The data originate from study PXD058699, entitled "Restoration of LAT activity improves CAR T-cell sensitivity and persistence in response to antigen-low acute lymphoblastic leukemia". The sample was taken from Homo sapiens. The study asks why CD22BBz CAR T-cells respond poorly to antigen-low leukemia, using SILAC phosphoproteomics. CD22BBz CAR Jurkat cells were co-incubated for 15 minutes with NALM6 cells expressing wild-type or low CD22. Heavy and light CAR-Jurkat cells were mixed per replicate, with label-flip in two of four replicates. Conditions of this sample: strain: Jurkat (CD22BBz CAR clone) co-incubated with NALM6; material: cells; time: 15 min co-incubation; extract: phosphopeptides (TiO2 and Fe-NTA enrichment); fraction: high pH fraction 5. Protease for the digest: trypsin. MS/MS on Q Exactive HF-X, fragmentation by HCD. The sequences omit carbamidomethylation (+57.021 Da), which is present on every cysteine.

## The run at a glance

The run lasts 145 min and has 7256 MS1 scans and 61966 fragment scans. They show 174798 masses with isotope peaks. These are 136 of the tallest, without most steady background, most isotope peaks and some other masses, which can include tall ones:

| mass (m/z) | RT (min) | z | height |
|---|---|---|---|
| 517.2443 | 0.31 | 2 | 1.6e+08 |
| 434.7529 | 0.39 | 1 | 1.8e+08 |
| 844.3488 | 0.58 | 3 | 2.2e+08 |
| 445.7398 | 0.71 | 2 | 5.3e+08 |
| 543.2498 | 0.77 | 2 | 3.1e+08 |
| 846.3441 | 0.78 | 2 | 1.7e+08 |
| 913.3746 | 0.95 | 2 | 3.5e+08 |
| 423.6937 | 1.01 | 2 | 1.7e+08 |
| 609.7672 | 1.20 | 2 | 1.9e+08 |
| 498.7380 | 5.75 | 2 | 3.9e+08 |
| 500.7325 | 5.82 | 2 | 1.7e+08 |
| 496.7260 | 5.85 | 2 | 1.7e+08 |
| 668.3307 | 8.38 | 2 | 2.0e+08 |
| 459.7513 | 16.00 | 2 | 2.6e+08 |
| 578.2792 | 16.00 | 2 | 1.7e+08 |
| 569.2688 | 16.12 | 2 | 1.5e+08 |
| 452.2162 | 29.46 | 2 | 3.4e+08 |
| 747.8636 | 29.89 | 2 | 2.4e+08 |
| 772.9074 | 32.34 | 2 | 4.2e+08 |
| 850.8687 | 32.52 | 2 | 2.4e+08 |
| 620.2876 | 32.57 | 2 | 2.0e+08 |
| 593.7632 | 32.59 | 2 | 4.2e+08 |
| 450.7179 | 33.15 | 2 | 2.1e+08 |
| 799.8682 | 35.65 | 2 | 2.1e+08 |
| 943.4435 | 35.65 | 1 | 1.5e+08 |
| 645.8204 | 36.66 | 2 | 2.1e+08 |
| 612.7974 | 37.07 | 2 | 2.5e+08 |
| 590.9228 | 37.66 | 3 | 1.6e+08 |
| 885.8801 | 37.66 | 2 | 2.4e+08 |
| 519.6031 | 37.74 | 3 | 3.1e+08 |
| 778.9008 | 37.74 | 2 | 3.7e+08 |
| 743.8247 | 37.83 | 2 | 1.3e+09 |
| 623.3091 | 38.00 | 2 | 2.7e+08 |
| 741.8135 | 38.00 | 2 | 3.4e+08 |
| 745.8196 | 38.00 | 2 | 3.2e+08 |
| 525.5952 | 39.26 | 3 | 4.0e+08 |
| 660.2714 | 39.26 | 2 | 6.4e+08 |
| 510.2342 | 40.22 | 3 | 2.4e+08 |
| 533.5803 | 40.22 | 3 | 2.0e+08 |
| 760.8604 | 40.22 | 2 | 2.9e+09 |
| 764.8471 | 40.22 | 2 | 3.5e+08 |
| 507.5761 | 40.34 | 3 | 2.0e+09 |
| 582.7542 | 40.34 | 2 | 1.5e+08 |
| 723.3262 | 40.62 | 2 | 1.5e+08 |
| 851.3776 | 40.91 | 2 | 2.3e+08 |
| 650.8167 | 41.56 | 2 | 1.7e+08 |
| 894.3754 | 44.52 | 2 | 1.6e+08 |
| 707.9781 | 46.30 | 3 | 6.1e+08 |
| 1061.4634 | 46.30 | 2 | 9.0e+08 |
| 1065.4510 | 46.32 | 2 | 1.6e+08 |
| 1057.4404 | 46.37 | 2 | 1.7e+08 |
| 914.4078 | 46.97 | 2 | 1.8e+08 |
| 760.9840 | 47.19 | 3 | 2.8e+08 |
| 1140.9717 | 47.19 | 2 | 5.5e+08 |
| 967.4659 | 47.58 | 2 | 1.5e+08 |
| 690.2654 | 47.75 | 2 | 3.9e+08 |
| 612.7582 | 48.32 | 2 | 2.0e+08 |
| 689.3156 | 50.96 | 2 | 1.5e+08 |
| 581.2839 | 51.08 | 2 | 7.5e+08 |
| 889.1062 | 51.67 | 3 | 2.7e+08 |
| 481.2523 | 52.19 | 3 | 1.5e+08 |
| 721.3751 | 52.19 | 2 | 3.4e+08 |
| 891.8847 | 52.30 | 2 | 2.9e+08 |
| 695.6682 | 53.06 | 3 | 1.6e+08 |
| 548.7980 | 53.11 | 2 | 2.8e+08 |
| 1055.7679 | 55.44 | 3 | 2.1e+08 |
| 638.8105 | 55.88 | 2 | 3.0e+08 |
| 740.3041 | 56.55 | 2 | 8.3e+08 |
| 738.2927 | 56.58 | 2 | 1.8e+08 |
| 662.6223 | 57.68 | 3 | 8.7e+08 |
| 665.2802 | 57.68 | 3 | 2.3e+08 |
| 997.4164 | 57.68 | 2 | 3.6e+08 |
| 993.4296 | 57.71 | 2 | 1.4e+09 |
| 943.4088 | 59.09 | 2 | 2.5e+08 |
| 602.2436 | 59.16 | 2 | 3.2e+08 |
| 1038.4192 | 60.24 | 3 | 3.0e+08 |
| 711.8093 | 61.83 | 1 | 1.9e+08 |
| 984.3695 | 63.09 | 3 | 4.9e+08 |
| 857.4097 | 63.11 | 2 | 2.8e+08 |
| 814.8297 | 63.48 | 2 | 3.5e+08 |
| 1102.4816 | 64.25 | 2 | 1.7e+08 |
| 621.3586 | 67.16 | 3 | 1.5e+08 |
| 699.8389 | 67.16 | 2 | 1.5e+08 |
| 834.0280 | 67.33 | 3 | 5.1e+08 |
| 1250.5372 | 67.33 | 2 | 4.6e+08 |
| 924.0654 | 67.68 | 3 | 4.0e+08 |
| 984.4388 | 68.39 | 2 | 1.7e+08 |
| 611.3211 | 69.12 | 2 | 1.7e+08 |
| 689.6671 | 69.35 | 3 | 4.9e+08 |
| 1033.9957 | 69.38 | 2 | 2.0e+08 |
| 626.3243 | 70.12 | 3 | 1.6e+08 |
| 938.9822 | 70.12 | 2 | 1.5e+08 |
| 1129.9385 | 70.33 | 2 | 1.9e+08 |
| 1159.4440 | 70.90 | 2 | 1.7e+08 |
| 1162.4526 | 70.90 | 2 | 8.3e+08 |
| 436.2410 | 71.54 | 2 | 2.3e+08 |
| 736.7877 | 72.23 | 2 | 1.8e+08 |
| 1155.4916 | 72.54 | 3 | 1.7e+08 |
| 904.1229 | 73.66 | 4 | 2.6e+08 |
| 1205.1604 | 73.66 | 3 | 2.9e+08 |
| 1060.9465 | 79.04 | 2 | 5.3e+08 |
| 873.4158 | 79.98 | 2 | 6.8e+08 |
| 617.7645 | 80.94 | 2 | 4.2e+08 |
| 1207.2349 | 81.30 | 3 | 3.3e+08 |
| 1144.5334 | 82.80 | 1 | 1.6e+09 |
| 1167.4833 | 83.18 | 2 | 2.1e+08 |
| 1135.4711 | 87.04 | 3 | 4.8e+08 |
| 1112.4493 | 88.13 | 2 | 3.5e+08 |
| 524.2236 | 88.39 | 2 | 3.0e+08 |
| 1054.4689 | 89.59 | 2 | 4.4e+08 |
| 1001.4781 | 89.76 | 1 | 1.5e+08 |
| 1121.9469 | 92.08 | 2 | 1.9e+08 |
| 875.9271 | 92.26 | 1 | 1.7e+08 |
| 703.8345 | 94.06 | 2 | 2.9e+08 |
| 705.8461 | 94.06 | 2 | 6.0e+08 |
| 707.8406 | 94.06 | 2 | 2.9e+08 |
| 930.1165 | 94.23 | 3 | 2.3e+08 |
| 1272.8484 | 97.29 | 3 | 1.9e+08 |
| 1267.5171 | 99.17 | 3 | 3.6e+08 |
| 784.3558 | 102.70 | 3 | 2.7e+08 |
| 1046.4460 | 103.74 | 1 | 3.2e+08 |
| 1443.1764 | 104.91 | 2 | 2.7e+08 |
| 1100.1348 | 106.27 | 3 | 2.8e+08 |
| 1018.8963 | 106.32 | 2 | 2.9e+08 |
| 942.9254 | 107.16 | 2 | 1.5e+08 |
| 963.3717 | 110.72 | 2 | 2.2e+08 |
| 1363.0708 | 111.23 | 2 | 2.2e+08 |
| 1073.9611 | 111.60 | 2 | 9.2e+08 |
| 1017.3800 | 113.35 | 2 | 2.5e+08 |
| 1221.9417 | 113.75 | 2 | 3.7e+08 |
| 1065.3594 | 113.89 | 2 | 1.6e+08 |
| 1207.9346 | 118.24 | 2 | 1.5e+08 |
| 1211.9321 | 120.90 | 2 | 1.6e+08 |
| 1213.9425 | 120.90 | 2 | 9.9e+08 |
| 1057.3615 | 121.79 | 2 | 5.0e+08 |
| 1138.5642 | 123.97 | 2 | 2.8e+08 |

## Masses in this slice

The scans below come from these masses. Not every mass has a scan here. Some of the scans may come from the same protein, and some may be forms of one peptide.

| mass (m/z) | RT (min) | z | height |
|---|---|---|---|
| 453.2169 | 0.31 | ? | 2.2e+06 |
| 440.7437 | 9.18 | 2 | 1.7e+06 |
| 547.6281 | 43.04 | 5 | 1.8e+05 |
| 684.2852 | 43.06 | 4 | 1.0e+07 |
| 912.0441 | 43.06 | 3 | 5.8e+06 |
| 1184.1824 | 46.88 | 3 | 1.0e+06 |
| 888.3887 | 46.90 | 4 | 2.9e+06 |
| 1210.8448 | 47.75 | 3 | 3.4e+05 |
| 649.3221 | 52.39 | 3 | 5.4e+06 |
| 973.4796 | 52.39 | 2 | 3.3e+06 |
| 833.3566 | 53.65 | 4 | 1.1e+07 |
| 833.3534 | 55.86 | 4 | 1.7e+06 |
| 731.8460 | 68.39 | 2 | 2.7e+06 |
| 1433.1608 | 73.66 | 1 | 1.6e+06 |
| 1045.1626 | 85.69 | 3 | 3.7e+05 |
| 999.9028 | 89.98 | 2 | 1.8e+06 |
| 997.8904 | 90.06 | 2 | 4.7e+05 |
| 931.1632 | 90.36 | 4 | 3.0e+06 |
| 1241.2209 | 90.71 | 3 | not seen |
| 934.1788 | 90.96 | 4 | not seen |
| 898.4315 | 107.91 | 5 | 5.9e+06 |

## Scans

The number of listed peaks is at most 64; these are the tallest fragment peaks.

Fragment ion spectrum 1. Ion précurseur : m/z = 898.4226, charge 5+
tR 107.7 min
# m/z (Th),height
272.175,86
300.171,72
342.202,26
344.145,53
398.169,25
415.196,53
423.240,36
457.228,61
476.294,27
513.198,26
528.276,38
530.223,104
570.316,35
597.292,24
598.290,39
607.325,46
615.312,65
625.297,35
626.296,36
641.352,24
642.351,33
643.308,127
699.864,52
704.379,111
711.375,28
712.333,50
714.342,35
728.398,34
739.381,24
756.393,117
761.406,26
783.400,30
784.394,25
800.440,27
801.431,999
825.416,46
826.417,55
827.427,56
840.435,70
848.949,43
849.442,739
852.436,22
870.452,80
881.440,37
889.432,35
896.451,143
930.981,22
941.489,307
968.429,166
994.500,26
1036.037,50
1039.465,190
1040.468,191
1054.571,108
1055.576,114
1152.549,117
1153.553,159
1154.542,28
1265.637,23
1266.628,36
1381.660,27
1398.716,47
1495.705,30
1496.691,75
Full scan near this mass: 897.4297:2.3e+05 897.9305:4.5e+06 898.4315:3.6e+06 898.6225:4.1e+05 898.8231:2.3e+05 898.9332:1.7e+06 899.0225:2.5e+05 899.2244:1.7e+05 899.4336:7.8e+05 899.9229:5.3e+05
Marked peaks: 476.294: y4, 607.325: y5, 704.379: y6, 761.406: y7, 881.440: y15++, 930.981: y16++, 1036.037: y18++, 1496.691: prec+++
Best candidate: TGSS[Phospho]LLK[Label:2H(4)]EEEEDGQEGS[Phospho]IHNLPLVTSQR[Label:13C(6)]PFYDGPMPTPR[Label:13C(6)]
Confidence: 15%
Next best: TGS[Phospho]SLLK[Label:2H(4)]EEEEDGQEGS[Phospho]IHNLPLVTSQR[Label:13C(6)]PFYDGPMPTPR[Label:13C(6)] [15%]; TGS[Phospho]S[Phospho]LLK[Label:2H(4)]EEEEDGQEGSIHNLPLVTSQR[Label:13C(6)]PFYDGPMPTPR[Label:13C(6)] [10%]; T[Phospho]GSSLLK[Label:2H(4)]EEEEDGQEGS[Phospho]IHNLPLVTSQR[Label:13C(6)]PFYDGPMPTPR[Label:13C(6)] [5%]
The fragments leave the site open.
Source protein: WD repeat and HMG-box DNA-binding protein 1 (WDHD1, O75717), if the peptide is right

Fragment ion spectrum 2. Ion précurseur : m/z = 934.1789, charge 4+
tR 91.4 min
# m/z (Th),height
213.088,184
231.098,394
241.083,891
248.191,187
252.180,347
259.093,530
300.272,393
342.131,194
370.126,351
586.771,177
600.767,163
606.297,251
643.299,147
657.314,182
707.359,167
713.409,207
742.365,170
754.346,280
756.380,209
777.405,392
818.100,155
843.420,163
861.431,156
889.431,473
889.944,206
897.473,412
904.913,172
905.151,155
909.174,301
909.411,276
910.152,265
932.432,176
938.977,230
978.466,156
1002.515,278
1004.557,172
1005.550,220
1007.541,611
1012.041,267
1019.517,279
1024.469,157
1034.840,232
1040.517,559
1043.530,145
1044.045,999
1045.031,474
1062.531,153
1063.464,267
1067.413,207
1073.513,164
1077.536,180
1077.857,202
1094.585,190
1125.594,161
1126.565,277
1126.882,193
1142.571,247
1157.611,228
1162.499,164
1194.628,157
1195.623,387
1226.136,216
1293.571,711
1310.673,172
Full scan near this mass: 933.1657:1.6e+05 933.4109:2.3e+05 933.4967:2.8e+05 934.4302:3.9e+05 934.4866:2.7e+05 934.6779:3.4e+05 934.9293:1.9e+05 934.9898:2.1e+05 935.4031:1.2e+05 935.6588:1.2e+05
Marked peaks: 777.405: y7, 938.977: y16++, 1044.045: y18++, 1157.611: y20++, 1226.136: y21++, 1034.840: y27+++, 259.093: b2, 606.297: y5-NH3, 713.409: y7-CH4SO, 1012.041: y18-CH4SO++, 241.083: b2-H2O, 370.126: b3-H2O, 231.098: a2
Best candidate: EEEEDGQEGS[Phospho]IHNLPLVTSQR[Label:13C(6)]PFYDGPM[Oxidation]PTPR[Label:13C(6)]
Confidence: 90%
Source protein: WD repeat and HMG-box DNA-binding protein 1 (WDHD1, O75717)

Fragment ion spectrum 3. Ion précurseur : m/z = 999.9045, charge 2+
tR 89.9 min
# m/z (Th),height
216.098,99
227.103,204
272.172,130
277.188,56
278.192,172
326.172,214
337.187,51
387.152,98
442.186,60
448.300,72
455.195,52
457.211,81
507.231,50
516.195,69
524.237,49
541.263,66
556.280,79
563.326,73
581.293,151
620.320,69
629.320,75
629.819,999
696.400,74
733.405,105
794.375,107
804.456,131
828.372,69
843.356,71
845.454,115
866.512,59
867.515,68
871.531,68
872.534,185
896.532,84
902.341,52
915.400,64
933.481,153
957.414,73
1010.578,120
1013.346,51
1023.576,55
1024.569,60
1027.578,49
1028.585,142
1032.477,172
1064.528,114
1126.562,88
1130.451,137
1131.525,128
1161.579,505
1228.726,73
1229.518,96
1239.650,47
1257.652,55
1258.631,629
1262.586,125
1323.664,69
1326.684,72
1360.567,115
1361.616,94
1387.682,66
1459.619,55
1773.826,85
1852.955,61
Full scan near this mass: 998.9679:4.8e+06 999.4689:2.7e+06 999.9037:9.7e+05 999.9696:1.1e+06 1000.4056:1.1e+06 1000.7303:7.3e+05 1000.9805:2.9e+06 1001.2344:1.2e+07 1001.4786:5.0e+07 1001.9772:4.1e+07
Marked peaks: 216.098: b2, 442.186: b4, 541.263: b5, 507.231: y5-H3PO4, 620.320: y6-H3PO4, 902.341: y8-H3PO4, 516.195: y9-H3PO4++, 1130.451: y10-H3PO4, 1229.518: y11-H3PO4, 1360.567: y12-H3PO4, 1459.619: y13-H3PO4, 843.356: y15-H3PO4++, 524.237: b5-NH3
Best candidate: TNPEVMVVES[Phospho]DLS[Phospho]DDGK[Label:2H(4)]
Confidence: 90%
Source protein: Cell division cycle-associated 7-like protein (CDCA7L, Q96GN5)

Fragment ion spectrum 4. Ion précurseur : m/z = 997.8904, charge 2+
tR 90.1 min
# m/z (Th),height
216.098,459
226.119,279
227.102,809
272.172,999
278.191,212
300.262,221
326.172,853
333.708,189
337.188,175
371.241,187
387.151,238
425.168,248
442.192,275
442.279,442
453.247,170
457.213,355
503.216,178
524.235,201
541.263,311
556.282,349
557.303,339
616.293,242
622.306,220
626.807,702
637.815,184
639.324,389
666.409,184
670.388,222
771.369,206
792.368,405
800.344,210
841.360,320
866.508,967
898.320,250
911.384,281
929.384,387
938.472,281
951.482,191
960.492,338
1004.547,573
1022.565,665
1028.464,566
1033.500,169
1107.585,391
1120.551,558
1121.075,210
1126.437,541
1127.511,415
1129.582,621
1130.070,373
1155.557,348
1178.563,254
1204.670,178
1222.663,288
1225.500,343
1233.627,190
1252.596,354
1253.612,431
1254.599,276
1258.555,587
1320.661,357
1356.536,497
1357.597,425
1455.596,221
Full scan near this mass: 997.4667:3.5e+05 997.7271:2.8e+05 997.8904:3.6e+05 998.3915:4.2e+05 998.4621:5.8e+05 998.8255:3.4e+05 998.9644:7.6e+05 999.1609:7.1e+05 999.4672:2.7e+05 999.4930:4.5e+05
Compared with scan 3, this peptide measures about 4.03 Da lighter. Shared peaks include that scan's b2, b4 and b5.
Marked peaks: 216.098: b2, 442.192: b4, 541.263: b5, 771.369: b7, 503.216: y5-H3PO4, 616.293: y6-H3PO4, 898.320: y8-H3PO4, 1126.437: y10-H3PO4, 1225.500: y11-H3PO4, 1356.536: y12-H3PO4, 1455.596: y13-H3PO4, 841.360: y15-H3PO4++, 425.168: b4-NH3, 524.235: b5-NH3
Best candidate: TNPEVMVVES[Phospho]DLS[Phospho]DDGK
Confidence: 99%
Source protein: Cell division cycle-associated 7-like protein (CDCA7L, Q96GN5)

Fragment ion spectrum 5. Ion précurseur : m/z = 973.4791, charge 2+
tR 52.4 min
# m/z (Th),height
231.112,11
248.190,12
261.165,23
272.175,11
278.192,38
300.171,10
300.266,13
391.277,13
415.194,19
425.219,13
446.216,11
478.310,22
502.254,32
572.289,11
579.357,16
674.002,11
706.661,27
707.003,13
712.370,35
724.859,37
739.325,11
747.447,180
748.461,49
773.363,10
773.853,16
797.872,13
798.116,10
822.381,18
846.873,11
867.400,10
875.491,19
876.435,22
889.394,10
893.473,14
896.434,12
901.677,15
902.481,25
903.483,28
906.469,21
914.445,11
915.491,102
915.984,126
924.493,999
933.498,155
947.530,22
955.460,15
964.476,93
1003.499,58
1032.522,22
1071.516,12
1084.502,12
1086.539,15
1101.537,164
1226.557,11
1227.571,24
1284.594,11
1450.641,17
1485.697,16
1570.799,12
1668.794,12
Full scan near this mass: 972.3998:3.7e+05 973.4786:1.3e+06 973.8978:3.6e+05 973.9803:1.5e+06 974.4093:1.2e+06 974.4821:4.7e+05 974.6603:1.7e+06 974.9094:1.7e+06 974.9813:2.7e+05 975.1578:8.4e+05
Marked peaks: 278.192: y2, 391.277: y3, 478.310: y4, 579.357: y5, 747.447: y7, 914.445: y8, 903.483: b11, 1032.522: b12, 1668.794: b18, 261.165: y2-NH3, 896.434: y8-H2O, 1101.537: b13-H3PO4, 1450.641: b16-H2O, 1570.799: b18-H3PO4, 924.493: prec-H3PO4++, 964.476: prec-H2O++
Best candidate: R[Label:13C(6)]GLGAGAGAGEES[Phospho]PATSLPR[Label:13C(6)]
Confidence: 90%
Source protein: Membrane-associated progesterone receptor component 2 (PGRMC2, O15173)

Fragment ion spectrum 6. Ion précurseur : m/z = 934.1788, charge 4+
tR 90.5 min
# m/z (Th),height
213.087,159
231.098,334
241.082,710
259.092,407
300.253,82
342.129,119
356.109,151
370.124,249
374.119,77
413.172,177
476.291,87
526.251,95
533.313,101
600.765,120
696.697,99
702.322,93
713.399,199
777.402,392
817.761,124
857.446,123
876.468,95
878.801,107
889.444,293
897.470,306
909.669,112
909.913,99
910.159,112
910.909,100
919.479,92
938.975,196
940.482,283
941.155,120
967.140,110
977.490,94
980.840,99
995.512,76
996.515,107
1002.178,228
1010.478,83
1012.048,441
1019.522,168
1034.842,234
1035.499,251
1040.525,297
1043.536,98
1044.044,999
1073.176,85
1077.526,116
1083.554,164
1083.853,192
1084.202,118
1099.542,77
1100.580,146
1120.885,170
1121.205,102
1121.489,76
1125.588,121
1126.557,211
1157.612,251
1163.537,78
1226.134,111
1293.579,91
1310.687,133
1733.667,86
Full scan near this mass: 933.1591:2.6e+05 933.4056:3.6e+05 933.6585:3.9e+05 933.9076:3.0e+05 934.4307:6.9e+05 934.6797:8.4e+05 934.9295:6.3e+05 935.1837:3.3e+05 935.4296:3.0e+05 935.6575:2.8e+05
The same precursor as scan 2. Recurring here: that scan's b2, y7, y16++, y18++, y20++, y21++ and y27+++.
Marked peaks: 476.291: y4, 777.402: y7, 889.444: y15++, 938.975: y16++, 995.512: y17++, 1044.044: y18++, 1100.580: y19++, 1157.612: y20++, 1226.134: y21++, 817.761: y21+++, 1034.842: y27+++, 1073.176: y28+++, 259.092: b2, 713.399: y7-CH4SO, 857.446: y15-CH4SO++, 1012.048: y18-CH4SO++, 241.082: b2-H2O, 370.124: b3-H2O, 231.098: a2, 909.669: prec-H3PO4++++, 356.109: EED-H2O internal, 374.119: EED internal, 909.913: prec-H3PO4++++ isotope, 910.159: prec-H3PO4++++ 2nd isotope
Best candidate: EEEEDGQEGS[Phospho]IHNLPLVTSQR[Label:13C(6)]PFYDGPM[Oxidation]PTPR[Label:13C(6)]
Confidence: 90%
Source protein: WD repeat and HMG-box DNA-binding protein 1 (WDHD1, O75717)

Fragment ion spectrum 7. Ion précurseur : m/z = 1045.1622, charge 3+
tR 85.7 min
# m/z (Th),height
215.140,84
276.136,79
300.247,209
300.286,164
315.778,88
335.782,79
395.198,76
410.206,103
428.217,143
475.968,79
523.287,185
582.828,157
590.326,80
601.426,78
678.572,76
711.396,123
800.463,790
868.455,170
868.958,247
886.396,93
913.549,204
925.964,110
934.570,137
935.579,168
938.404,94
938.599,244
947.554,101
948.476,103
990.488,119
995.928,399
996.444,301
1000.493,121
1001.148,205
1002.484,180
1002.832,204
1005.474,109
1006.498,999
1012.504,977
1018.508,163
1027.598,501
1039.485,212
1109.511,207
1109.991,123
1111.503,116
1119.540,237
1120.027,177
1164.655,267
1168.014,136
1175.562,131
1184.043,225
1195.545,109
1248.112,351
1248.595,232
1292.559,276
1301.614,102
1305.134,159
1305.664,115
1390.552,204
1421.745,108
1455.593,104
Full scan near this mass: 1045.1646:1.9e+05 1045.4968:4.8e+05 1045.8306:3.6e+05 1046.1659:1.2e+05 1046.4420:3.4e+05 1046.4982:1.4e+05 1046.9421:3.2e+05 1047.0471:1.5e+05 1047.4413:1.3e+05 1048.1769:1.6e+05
Marked peaks: 590.326: y5, 800.463: y7, 913.549: y8, 1027.598: y9, 1164.655: y10, 582.828: y10++, 711.396: y13++, 868.455: y16++, 925.964: y17++, 990.488: y18++, 1119.540: y20++, 1184.043: y21++, 1248.112: y22++, 1455.593: b13, 1175.562: y21-NH3++, 428.217: b5-H3PO4, 1012.504: prec-H3PO4+++, 1039.485: prec-NH3+++, 868.958: y16++ isotope
Best candidate: TGSS[Phospho]LLKEEEEDGQEGSIHNLPLVTSQR
Confidence: 45%
Next best: TGS[Phospho]SLLKEEEEDGQEGSIHNLPLVTSQR [35%]; T[Phospho]GSSLLKEEEEDGQEGSIHNLPLVTSQR [20%]
The fragments leave the site open.
Source protein: WD repeat and HMG-box DNA-binding protein 1 (WDHD1, O75717)

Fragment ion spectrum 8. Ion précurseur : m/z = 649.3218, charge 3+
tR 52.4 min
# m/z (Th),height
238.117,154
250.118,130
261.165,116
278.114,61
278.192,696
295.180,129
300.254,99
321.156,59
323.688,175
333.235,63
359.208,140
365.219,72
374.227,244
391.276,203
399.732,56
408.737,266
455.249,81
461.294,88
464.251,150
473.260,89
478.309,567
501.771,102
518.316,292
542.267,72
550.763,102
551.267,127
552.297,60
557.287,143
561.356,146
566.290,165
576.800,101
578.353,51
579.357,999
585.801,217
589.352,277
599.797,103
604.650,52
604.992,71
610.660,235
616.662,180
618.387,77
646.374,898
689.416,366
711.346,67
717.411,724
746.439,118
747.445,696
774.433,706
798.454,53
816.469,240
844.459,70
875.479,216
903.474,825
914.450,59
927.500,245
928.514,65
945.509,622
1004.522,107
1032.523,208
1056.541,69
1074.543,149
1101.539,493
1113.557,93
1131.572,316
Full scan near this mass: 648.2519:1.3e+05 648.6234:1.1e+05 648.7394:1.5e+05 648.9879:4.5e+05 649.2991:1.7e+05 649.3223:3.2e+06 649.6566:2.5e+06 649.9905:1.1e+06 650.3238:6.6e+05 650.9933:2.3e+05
The same neutral mass as scan 5, in a different charge state and at about the same time. The peaks in common include that scan's b11, b12, y2, y3, y4, y5, y7 and y8.
Marked peaks: 278.192: y2, 391.276: y3, 478.309: y4, 579.357: y5, 747.445: y7, 374.227: y7++, 914.450: y8, 333.235: b3, 461.294: b5, 518.316: b6, 589.352: b7, 295.180: b7++, 646.374: b8, 323.688: b8++, 717.411: b9, 359.208: b9++, 774.433: b10, 903.474: b11, 1032.523: b12, 261.165: y2-NH3, 365.219: y7-H2O++, 816.469: y8-H3PO4, 408.737: y8-H3PO4++, 945.509: y9-H3PO4, 473.260: y9-H3PO4++, 1131.572: y11-H3PO4, 566.290: y11-H3PO4++, 1101.539: b13-H3PO4, 599.797: b14-H3PO4++, 561.356: a7, 689.416: a9, 746.439: a10, 875.479: a11, 1004.522: a12, 616.662: prec-H3PO4+++
Best candidate: R[Label:13C(6)]GLGAGAGAGEES[Phospho]PATSLPR[Label:13C(6)]
Confidence: 99%
Source protein: Membrane-associated progesterone receptor component 2 (PGRMC2, O15173)

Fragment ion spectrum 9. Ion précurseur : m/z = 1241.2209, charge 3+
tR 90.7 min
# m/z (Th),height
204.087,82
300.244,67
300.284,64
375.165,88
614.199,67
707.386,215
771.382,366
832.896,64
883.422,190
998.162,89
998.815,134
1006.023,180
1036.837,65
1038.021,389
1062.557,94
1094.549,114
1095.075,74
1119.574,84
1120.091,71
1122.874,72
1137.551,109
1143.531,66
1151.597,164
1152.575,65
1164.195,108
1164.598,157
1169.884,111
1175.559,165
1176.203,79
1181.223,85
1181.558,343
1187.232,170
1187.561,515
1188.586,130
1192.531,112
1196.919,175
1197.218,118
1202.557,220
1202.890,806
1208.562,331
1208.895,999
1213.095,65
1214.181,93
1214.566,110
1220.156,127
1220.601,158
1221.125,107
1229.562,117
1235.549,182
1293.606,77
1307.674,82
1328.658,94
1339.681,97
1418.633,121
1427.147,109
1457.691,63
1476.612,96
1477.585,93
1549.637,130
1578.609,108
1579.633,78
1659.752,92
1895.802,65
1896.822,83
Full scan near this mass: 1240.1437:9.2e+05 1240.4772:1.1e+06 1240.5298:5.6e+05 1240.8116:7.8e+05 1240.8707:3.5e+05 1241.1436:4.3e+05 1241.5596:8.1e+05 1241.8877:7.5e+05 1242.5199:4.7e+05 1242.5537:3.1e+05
Compared with scan 6, the neutral mass is about 12.05 Da lighter. Moved by the same mass, divided by the ion's charge: that scan's y15++ to 883.422, y18++ to 1038.021, y19++ to 1094.549, y20++ to 1151.597.
Marked peaks: 771.382: y7, 1293.606: y11, 832.896: y14++, 883.422: y15++, 1038.021: y18++, 1094.549: y19++, 1151.597: y20++, 1418.633: b24++, 707.386: y7-CH4SO, 1006.023: y18-CH4SO++, 1339.681: y24-H3PO4++, 614.199: b5-H2O, 1549.637: b14-H3PO4, 1214.566: b22-H3PO4++, 1427.147: b25-H3PO4++, 1208.562: prec-H3PO4+++, 1235.549: prec-NH3+++, 1208.895: prec-H3PO4+++ isotope
Best candidate: EEEEDGQEGS[Phospho]IHNLPLVTSQRPFYDGPM[Oxidation]PTPR
Confidence: 90%
Source protein: WD repeat and HMG-box DNA-binding protein 1 (WDHD1, O75717)

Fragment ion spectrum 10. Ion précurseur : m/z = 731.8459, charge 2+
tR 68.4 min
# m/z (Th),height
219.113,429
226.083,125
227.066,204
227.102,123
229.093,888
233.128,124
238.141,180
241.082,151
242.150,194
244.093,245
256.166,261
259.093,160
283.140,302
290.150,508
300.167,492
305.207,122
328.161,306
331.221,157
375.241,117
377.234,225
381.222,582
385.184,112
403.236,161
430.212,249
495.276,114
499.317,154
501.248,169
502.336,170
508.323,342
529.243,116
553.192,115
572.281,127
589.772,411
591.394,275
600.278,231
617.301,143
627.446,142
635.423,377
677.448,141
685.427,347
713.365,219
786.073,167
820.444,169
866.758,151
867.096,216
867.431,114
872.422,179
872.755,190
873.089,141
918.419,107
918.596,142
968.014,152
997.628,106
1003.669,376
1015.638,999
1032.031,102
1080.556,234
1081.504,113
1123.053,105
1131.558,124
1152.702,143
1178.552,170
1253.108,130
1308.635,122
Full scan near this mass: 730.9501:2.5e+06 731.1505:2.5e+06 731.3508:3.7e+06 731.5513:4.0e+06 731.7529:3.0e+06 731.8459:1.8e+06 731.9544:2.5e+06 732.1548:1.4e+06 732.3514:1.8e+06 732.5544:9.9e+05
Marked peaks: 591.394: y5, 918.419: y7, 1081.504: y8, 1178.552: y9, 589.772: y9++, 820.444: y7-H3PO4, 1080.556: y9-H3PO4
Best candidate: LGNPYCS[Phospho]PTLVR[Label:13C(6)]
Confidence: 70%
Source protein: SH2 domain-containing protein 5 (SH2D5, Q6ZV89), if the peptide is right

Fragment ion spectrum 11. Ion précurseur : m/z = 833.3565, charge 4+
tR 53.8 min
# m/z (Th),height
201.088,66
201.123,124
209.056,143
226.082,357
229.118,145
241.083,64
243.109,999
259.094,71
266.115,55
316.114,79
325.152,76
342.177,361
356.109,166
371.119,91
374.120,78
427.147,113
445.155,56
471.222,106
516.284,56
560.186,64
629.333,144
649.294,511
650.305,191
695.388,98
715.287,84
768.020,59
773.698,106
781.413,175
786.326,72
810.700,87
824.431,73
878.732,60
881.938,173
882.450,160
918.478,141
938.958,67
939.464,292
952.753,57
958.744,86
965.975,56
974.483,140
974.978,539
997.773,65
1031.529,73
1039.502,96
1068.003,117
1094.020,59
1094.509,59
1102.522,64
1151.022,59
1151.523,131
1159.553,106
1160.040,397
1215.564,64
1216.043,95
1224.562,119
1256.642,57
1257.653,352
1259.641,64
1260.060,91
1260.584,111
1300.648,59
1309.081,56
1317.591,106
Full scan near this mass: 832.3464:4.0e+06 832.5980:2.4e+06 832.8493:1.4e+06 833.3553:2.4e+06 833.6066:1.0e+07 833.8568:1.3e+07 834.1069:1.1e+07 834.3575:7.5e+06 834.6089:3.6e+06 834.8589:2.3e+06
Marked peaks: 1151.022: y21++, 243.109: b2, 342.177: b3, 471.222: b4, 715.287: b6, 786.326: b7, 997.773: b27+++, 226.082: b2-NH3, 325.152: b3-NH3, 316.114: EDA internal, 356.109: EED-H2O internal, 374.120: EED internal, 445.155: EEDA internal, 1151.523: y21++ isotope
Best candidate: NQVEEDAEDSGEADDEEKPEIHKPGQNSFS
Confidence: 60%
Source protein: WD repeat and HMG-box DNA-binding protein 1 (WDHD1, O75717), if the peptide is right

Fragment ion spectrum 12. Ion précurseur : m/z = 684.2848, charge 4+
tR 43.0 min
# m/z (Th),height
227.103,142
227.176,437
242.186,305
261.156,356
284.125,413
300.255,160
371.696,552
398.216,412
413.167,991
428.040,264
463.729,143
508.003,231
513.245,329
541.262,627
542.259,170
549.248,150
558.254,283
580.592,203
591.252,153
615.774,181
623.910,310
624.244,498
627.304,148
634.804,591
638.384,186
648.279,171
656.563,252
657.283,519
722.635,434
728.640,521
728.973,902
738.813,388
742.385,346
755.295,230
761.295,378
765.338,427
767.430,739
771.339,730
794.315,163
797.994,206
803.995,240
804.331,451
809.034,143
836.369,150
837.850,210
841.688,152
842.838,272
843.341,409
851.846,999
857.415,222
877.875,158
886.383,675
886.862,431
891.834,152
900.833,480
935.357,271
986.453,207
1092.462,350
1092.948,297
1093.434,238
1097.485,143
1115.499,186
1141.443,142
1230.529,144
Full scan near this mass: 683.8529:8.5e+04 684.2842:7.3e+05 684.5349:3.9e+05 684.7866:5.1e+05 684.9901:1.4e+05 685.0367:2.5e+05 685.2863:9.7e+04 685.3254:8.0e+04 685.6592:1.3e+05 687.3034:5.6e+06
Marked peaks: 261.156: y2, 398.216: y3, 513.245: y4, 742.385: y6, 371.696: y6++, 857.415: y7, 986.453: y8, 1115.499: y9, 558.254: y9++, 1230.529: y10, 615.774: y10++, 656.563: y15+++, 227.176: b2, 638.384: b6, 767.430: b7, 1097.485: y9-H2O, 549.248: y9-H2O++, 657.283: y11-H3PO4++, 738.813: y12-H3PO4++, 935.357: y15-H3PO4++, 1141.443: y19-H3PO4++, 284.125: PGE internal, 413.167: PGEE internal
Best candidate: LLKPGEEPS[Phospho]EYT[Phospho]DEEDTKDHNK
Confidence: 95%
Source protein: Membrane-associated progesterone receptor component 2 (PGRMC2, O15173)

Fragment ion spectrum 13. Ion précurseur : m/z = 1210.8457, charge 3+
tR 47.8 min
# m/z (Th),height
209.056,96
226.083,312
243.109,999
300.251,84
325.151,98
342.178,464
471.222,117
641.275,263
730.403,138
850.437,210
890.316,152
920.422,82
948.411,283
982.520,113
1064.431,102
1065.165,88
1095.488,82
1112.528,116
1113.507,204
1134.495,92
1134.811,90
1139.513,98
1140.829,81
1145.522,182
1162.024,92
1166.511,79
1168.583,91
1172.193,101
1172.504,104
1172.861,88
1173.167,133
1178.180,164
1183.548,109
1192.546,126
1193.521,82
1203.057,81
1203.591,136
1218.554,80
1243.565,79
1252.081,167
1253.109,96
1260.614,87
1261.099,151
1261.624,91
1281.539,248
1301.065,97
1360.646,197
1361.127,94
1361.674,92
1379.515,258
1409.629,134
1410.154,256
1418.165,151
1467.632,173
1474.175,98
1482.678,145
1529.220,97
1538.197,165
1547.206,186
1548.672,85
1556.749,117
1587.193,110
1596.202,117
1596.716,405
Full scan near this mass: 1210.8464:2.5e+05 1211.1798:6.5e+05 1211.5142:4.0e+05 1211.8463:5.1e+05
Marked peaks: 948.411: y8, 1301.065: y22++, 243.109: b2, 342.178: b3, 471.222: b4, 850.437: y8-H3PO4, 982.520: y17-H3PO4++, 1168.583: y21-H3PO4++, 1252.081: y22-H3PO4++, 1409.629: y25-H3PO4++, 1596.202: y28-H3PO4++, 226.083: b2-NH3, 325.151: b3-NH3, 1178.180: prec-H3PO4+++, 1596.716: y28-H3PO4++ isotope
Best candidate: NQVEEDAEDS[Phospho]GEADDEEK[Label:2H(4)]PEIHK[Label:2H(4)]PGQNSFS[Phospho]K[Label:2H(4)]
Confidence: 55%
Next best: NQVEEDAEDS[Phospho]GEADDEEK[Label:2H(4)]PEIHK[Label:2H(4)]PGQNS[Phospho]FSK[Label:2H(4)] [35%]
The fragments leave the site open.
Source protein: WD repeat and HMG-box DNA-binding protein 1 (WDHD1, O75717)

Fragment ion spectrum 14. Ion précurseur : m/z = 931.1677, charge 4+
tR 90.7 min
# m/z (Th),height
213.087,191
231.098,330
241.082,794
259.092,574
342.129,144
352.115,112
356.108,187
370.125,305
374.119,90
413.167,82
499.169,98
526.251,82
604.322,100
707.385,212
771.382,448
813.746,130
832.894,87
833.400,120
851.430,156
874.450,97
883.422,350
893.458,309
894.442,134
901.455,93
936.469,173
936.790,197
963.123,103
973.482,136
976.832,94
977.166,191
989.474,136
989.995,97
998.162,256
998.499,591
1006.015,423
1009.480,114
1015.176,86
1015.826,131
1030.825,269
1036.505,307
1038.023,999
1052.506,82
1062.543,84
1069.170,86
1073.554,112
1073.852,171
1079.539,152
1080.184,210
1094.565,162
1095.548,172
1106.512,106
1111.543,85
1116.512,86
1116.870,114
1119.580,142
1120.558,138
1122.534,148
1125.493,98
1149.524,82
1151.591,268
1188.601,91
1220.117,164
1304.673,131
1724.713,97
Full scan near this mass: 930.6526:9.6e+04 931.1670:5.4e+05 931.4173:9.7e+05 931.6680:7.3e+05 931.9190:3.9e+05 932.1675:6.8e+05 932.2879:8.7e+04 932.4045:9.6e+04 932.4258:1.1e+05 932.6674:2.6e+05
Same neutral mass as scan 9, in a different charge state and at about the same time. Recurring here: scan 9's y7, y14++, y15++, y18++, y19++ and y20++.
Marked peaks: 771.382: y7, 832.894: y14++, 883.422: y15++, 1038.023: y18++, 1094.565: y19++, 1151.591: y20++, 1220.117: y21++, 813.746: y21+++, 1030.825: y27+++, 1069.170: y28+++, 259.092: b2, 707.385: y7-CH4SO, 1119.580: y20-CH4SO++, 241.082: b2-H2O, 370.125: b3-H2O, 499.169: b4-H2O, 231.098: a2, 356.108: EED-H2O internal, 374.119: EED internal, 833.400: y14++ isotope
Best candidate: EEEEDGQEGS[Phospho]IHNLPLVTSQRPFYDGPM[Oxidation]PTPR
Confidence: 90%
Source protein: WD repeat and HMG-box DNA-binding protein 1 (WDHD1, O75717)

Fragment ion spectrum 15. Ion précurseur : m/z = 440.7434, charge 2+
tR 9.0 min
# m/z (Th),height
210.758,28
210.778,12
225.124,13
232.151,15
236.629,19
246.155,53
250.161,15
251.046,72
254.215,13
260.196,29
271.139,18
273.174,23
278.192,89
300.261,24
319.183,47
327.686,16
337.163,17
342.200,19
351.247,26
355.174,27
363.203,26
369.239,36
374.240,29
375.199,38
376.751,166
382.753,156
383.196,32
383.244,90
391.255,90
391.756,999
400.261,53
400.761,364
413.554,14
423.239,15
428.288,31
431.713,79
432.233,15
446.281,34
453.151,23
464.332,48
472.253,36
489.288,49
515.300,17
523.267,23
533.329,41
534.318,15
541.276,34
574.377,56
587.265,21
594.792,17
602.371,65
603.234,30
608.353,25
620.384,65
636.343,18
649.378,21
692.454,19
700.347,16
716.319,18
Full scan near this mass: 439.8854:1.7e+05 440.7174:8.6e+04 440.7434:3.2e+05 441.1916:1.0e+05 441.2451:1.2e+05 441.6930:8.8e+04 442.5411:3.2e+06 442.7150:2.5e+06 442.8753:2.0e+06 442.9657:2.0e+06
Marked peaks: 351.247: y3, 464.332: y4, 250.161: b2, 587.265: b5, 700.347: b6, 620.384: y6-H3PO4, 232.151: b2-H2O, 319.183: b3-H3PO4, 489.288: b5-H3PO4, 602.371: b6-H3PO4, 391.756: prec-H3PO4++, 432.233: prec-NH3++
Best candidate: R[Label:13C(6)]SS[Phospho]IGLR[Label:13C(6)]
Confidence: 80%
Next best: R[Label:13C(6)]S[Phospho]SIGLR[Label:13C(6)] [10%]
The fragments leave the site open.
Source protein: Cell division cycle-associated 7-like protein (CDCA7L, Q96GN5)

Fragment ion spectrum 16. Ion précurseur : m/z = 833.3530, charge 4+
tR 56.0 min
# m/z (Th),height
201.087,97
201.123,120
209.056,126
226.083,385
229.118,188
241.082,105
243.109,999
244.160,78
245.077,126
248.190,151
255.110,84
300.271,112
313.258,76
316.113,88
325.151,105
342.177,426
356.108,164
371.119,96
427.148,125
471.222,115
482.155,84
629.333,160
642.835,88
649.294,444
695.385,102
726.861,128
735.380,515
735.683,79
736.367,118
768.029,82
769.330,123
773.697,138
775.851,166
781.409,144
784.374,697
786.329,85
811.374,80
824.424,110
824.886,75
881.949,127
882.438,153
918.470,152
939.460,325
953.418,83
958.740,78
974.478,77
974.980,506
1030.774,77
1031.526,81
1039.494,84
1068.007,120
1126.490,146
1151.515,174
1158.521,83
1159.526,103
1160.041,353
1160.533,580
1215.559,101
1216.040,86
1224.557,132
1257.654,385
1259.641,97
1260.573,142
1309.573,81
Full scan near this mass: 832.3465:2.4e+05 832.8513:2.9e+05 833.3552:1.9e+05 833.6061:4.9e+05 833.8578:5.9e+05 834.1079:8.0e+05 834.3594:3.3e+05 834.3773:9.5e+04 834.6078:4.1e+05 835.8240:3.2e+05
Marked peaks: 243.109: b2, 342.177: b3, 471.222: b4, 786.329: b7, 226.083: b2-NH3, 325.151: b3-NH3
Best candidate: NQVEEDAEDSGEADDEEKPEIHKPGQNSFS
Confidence: 60%
Source protein: WD repeat and HMG-box DNA-binding protein 1 (WDHD1, O75717), if the peptide is right

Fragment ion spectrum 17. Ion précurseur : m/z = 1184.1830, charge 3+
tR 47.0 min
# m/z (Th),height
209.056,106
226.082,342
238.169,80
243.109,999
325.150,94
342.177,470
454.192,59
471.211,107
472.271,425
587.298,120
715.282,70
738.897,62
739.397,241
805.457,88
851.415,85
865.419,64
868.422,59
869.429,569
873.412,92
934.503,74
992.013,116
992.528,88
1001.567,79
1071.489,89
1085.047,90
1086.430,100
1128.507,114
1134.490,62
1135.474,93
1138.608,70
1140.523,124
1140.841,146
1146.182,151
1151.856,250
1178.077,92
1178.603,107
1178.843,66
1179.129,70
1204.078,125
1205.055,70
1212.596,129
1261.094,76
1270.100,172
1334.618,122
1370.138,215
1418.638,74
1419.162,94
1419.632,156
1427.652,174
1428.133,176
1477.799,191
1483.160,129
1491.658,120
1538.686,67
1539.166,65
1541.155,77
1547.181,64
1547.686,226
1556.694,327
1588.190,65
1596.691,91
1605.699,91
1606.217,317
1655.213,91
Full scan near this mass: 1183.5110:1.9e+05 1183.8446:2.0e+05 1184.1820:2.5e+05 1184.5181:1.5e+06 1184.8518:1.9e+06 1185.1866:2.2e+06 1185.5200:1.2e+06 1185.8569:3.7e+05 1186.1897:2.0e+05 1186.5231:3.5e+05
Marked peaks: 238.169: y2, 472.271: y4, 738.897: y13++, 1261.094: y22++, 1418.638: y25++, 243.109: b2, 342.177: b3, 715.282: b6, 851.415: y8-NH3, 1596.691: y28-NH3++, 226.082: b2-NH3, 325.150: b3-NH3, 454.192: b4-NH3
Best candidate: NQVEEDAEDS[Phospho]GEADDEEK[Label:2H(4)]PEIHK[Label:2H(4)]PGQNSFSK[Label:2H(4)]
Confidence: 85%
Source protein: WD repeat and HMG-box DNA-binding protein 1 (WDHD1, O75717)

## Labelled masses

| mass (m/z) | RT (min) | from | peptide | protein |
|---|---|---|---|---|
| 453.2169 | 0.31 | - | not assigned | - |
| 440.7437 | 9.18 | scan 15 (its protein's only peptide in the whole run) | R[Label:13C(6)]SS[Phospho]IGLR[Label:13C(6)] (site uncertain) | CDCA7L (rests on one peptide) |
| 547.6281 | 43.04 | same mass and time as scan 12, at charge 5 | LLKPGEEPS[Phospho]EYT[Phospho]DEEDTKDHNK | PGRMC2 |
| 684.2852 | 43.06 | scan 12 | LLKPGEEPS[Phospho]EYT[Phospho]DEEDTKDHNK | PGRMC2 |
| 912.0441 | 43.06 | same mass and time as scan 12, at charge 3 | LLKPGEEPS[Phospho]EYT[Phospho]DEEDTKDHNK | PGRMC2 |
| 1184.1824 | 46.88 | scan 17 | NQVEEDAEDS[Phospho]GEADDEEK[Label:2H(4)]PEIHK[Label:2H(4)]PGQNSFSK[Label:2H(4)] | WDHD1 |
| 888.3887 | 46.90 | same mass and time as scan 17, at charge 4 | NQVEEDAEDS[Phospho]GEADDEEK[Label:2H(4)]PEIHK[Label:2H(4)]PGQNSFSK[Label:2H(4)] | WDHD1 |
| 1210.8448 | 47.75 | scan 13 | NQVEEDAEDS[Phospho]GEADDEEK[Label:2H(4)]PEIHK[Label:2H(4)]PGQNSFS[Phospho]K[Label:2H(4)] (site uncertain) | WDHD1 |
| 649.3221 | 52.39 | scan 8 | R[Label:13C(6)]GLGAGAGAGEES[Phospho]PATSLPR[Label:13C(6)] | PGRMC2 |
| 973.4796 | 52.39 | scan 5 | R[Label:13C(6)]GLGAGAGAGEES[Phospho]PATSLPR[Label:13C(6)] | PGRMC2 |
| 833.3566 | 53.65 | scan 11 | NQVEEDAEDSGEADDEEKPEIHKPGQNSFS (uncertain) | WDHD1, if the peptide is right |
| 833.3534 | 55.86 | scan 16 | NQVEEDAEDSGEADDEEKPEIHKPGQNSFS (uncertain) | WDHD1, if the peptide is right |
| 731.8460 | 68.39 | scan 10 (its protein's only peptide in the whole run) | LGNPYCS[Phospho]PTLVR[Label:13C(6)] (uncertain) | SH2D5, if the peptide is right (rests on one peptide) |
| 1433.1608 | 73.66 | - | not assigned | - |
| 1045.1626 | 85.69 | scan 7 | TGSS[Phospho]LLKEEEEDGQEGSIHNLPLVTSQR (site uncertain) | WDHD1 |
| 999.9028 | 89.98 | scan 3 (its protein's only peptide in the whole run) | TNPEVMVVES[Phospho]DLS[Phospho]DDGK[Label:2H(4)] | CDCA7L (rests on one peptide) |
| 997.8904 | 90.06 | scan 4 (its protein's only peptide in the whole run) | TNPEVMVVES[Phospho]DLS[Phospho]DDGK | CDCA7L (rests on one peptide) |
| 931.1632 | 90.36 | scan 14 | EEEEDGQEGS[Phospho]IHNLPLVTSQRPFYDGPM[Oxidation]PTPR | WDHD1 |
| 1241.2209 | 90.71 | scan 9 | EEEEDGQEGS[Phospho]IHNLPLVTSQRPFYDGPM[Oxidation]PTPR | WDHD1 |
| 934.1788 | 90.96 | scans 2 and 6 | EEEEDGQEGS[Phospho]IHNLPLVTSQR[Label:13C(6)]PFYDGPM[Oxidation]PTPR[Label:13C(6)] | WDHD1 |
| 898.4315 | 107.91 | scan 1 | TGSS[Phospho]LLK[Label:2H(4)]EEEEDGQEGS[Phospho]IHNLPLVTSQR[Label:13C(6)]PFYDGPMPTPR[Label:13C(6)] (only a guess) | WDHD1, if the peptide is right |

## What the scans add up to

- Scans 2, 6, 7, 9, 13, 14 and 17: 3 peptides of WD repeat and HMG-box DNA-binding protein 1 (WDHD1, O75717). These scans cover residues 391-429 and 859-889 of its 1129 residues. Scans 1, 11 and 16 may belong here too.
- Scans 3, 4 and 15: 2 peptides of Cell division cycle-associated 7-like protein (CDCA7L, Q96GN5). These scans cover residues 96-112 and 137-143 of its 454 residues.
- Scans 5, 8 and 12: 2 peptides of Membrane-associated progesterone receptor component 2 (PGRMC2, O15173). These scans cover residues 78-97 and 200-221 of its 223 residues.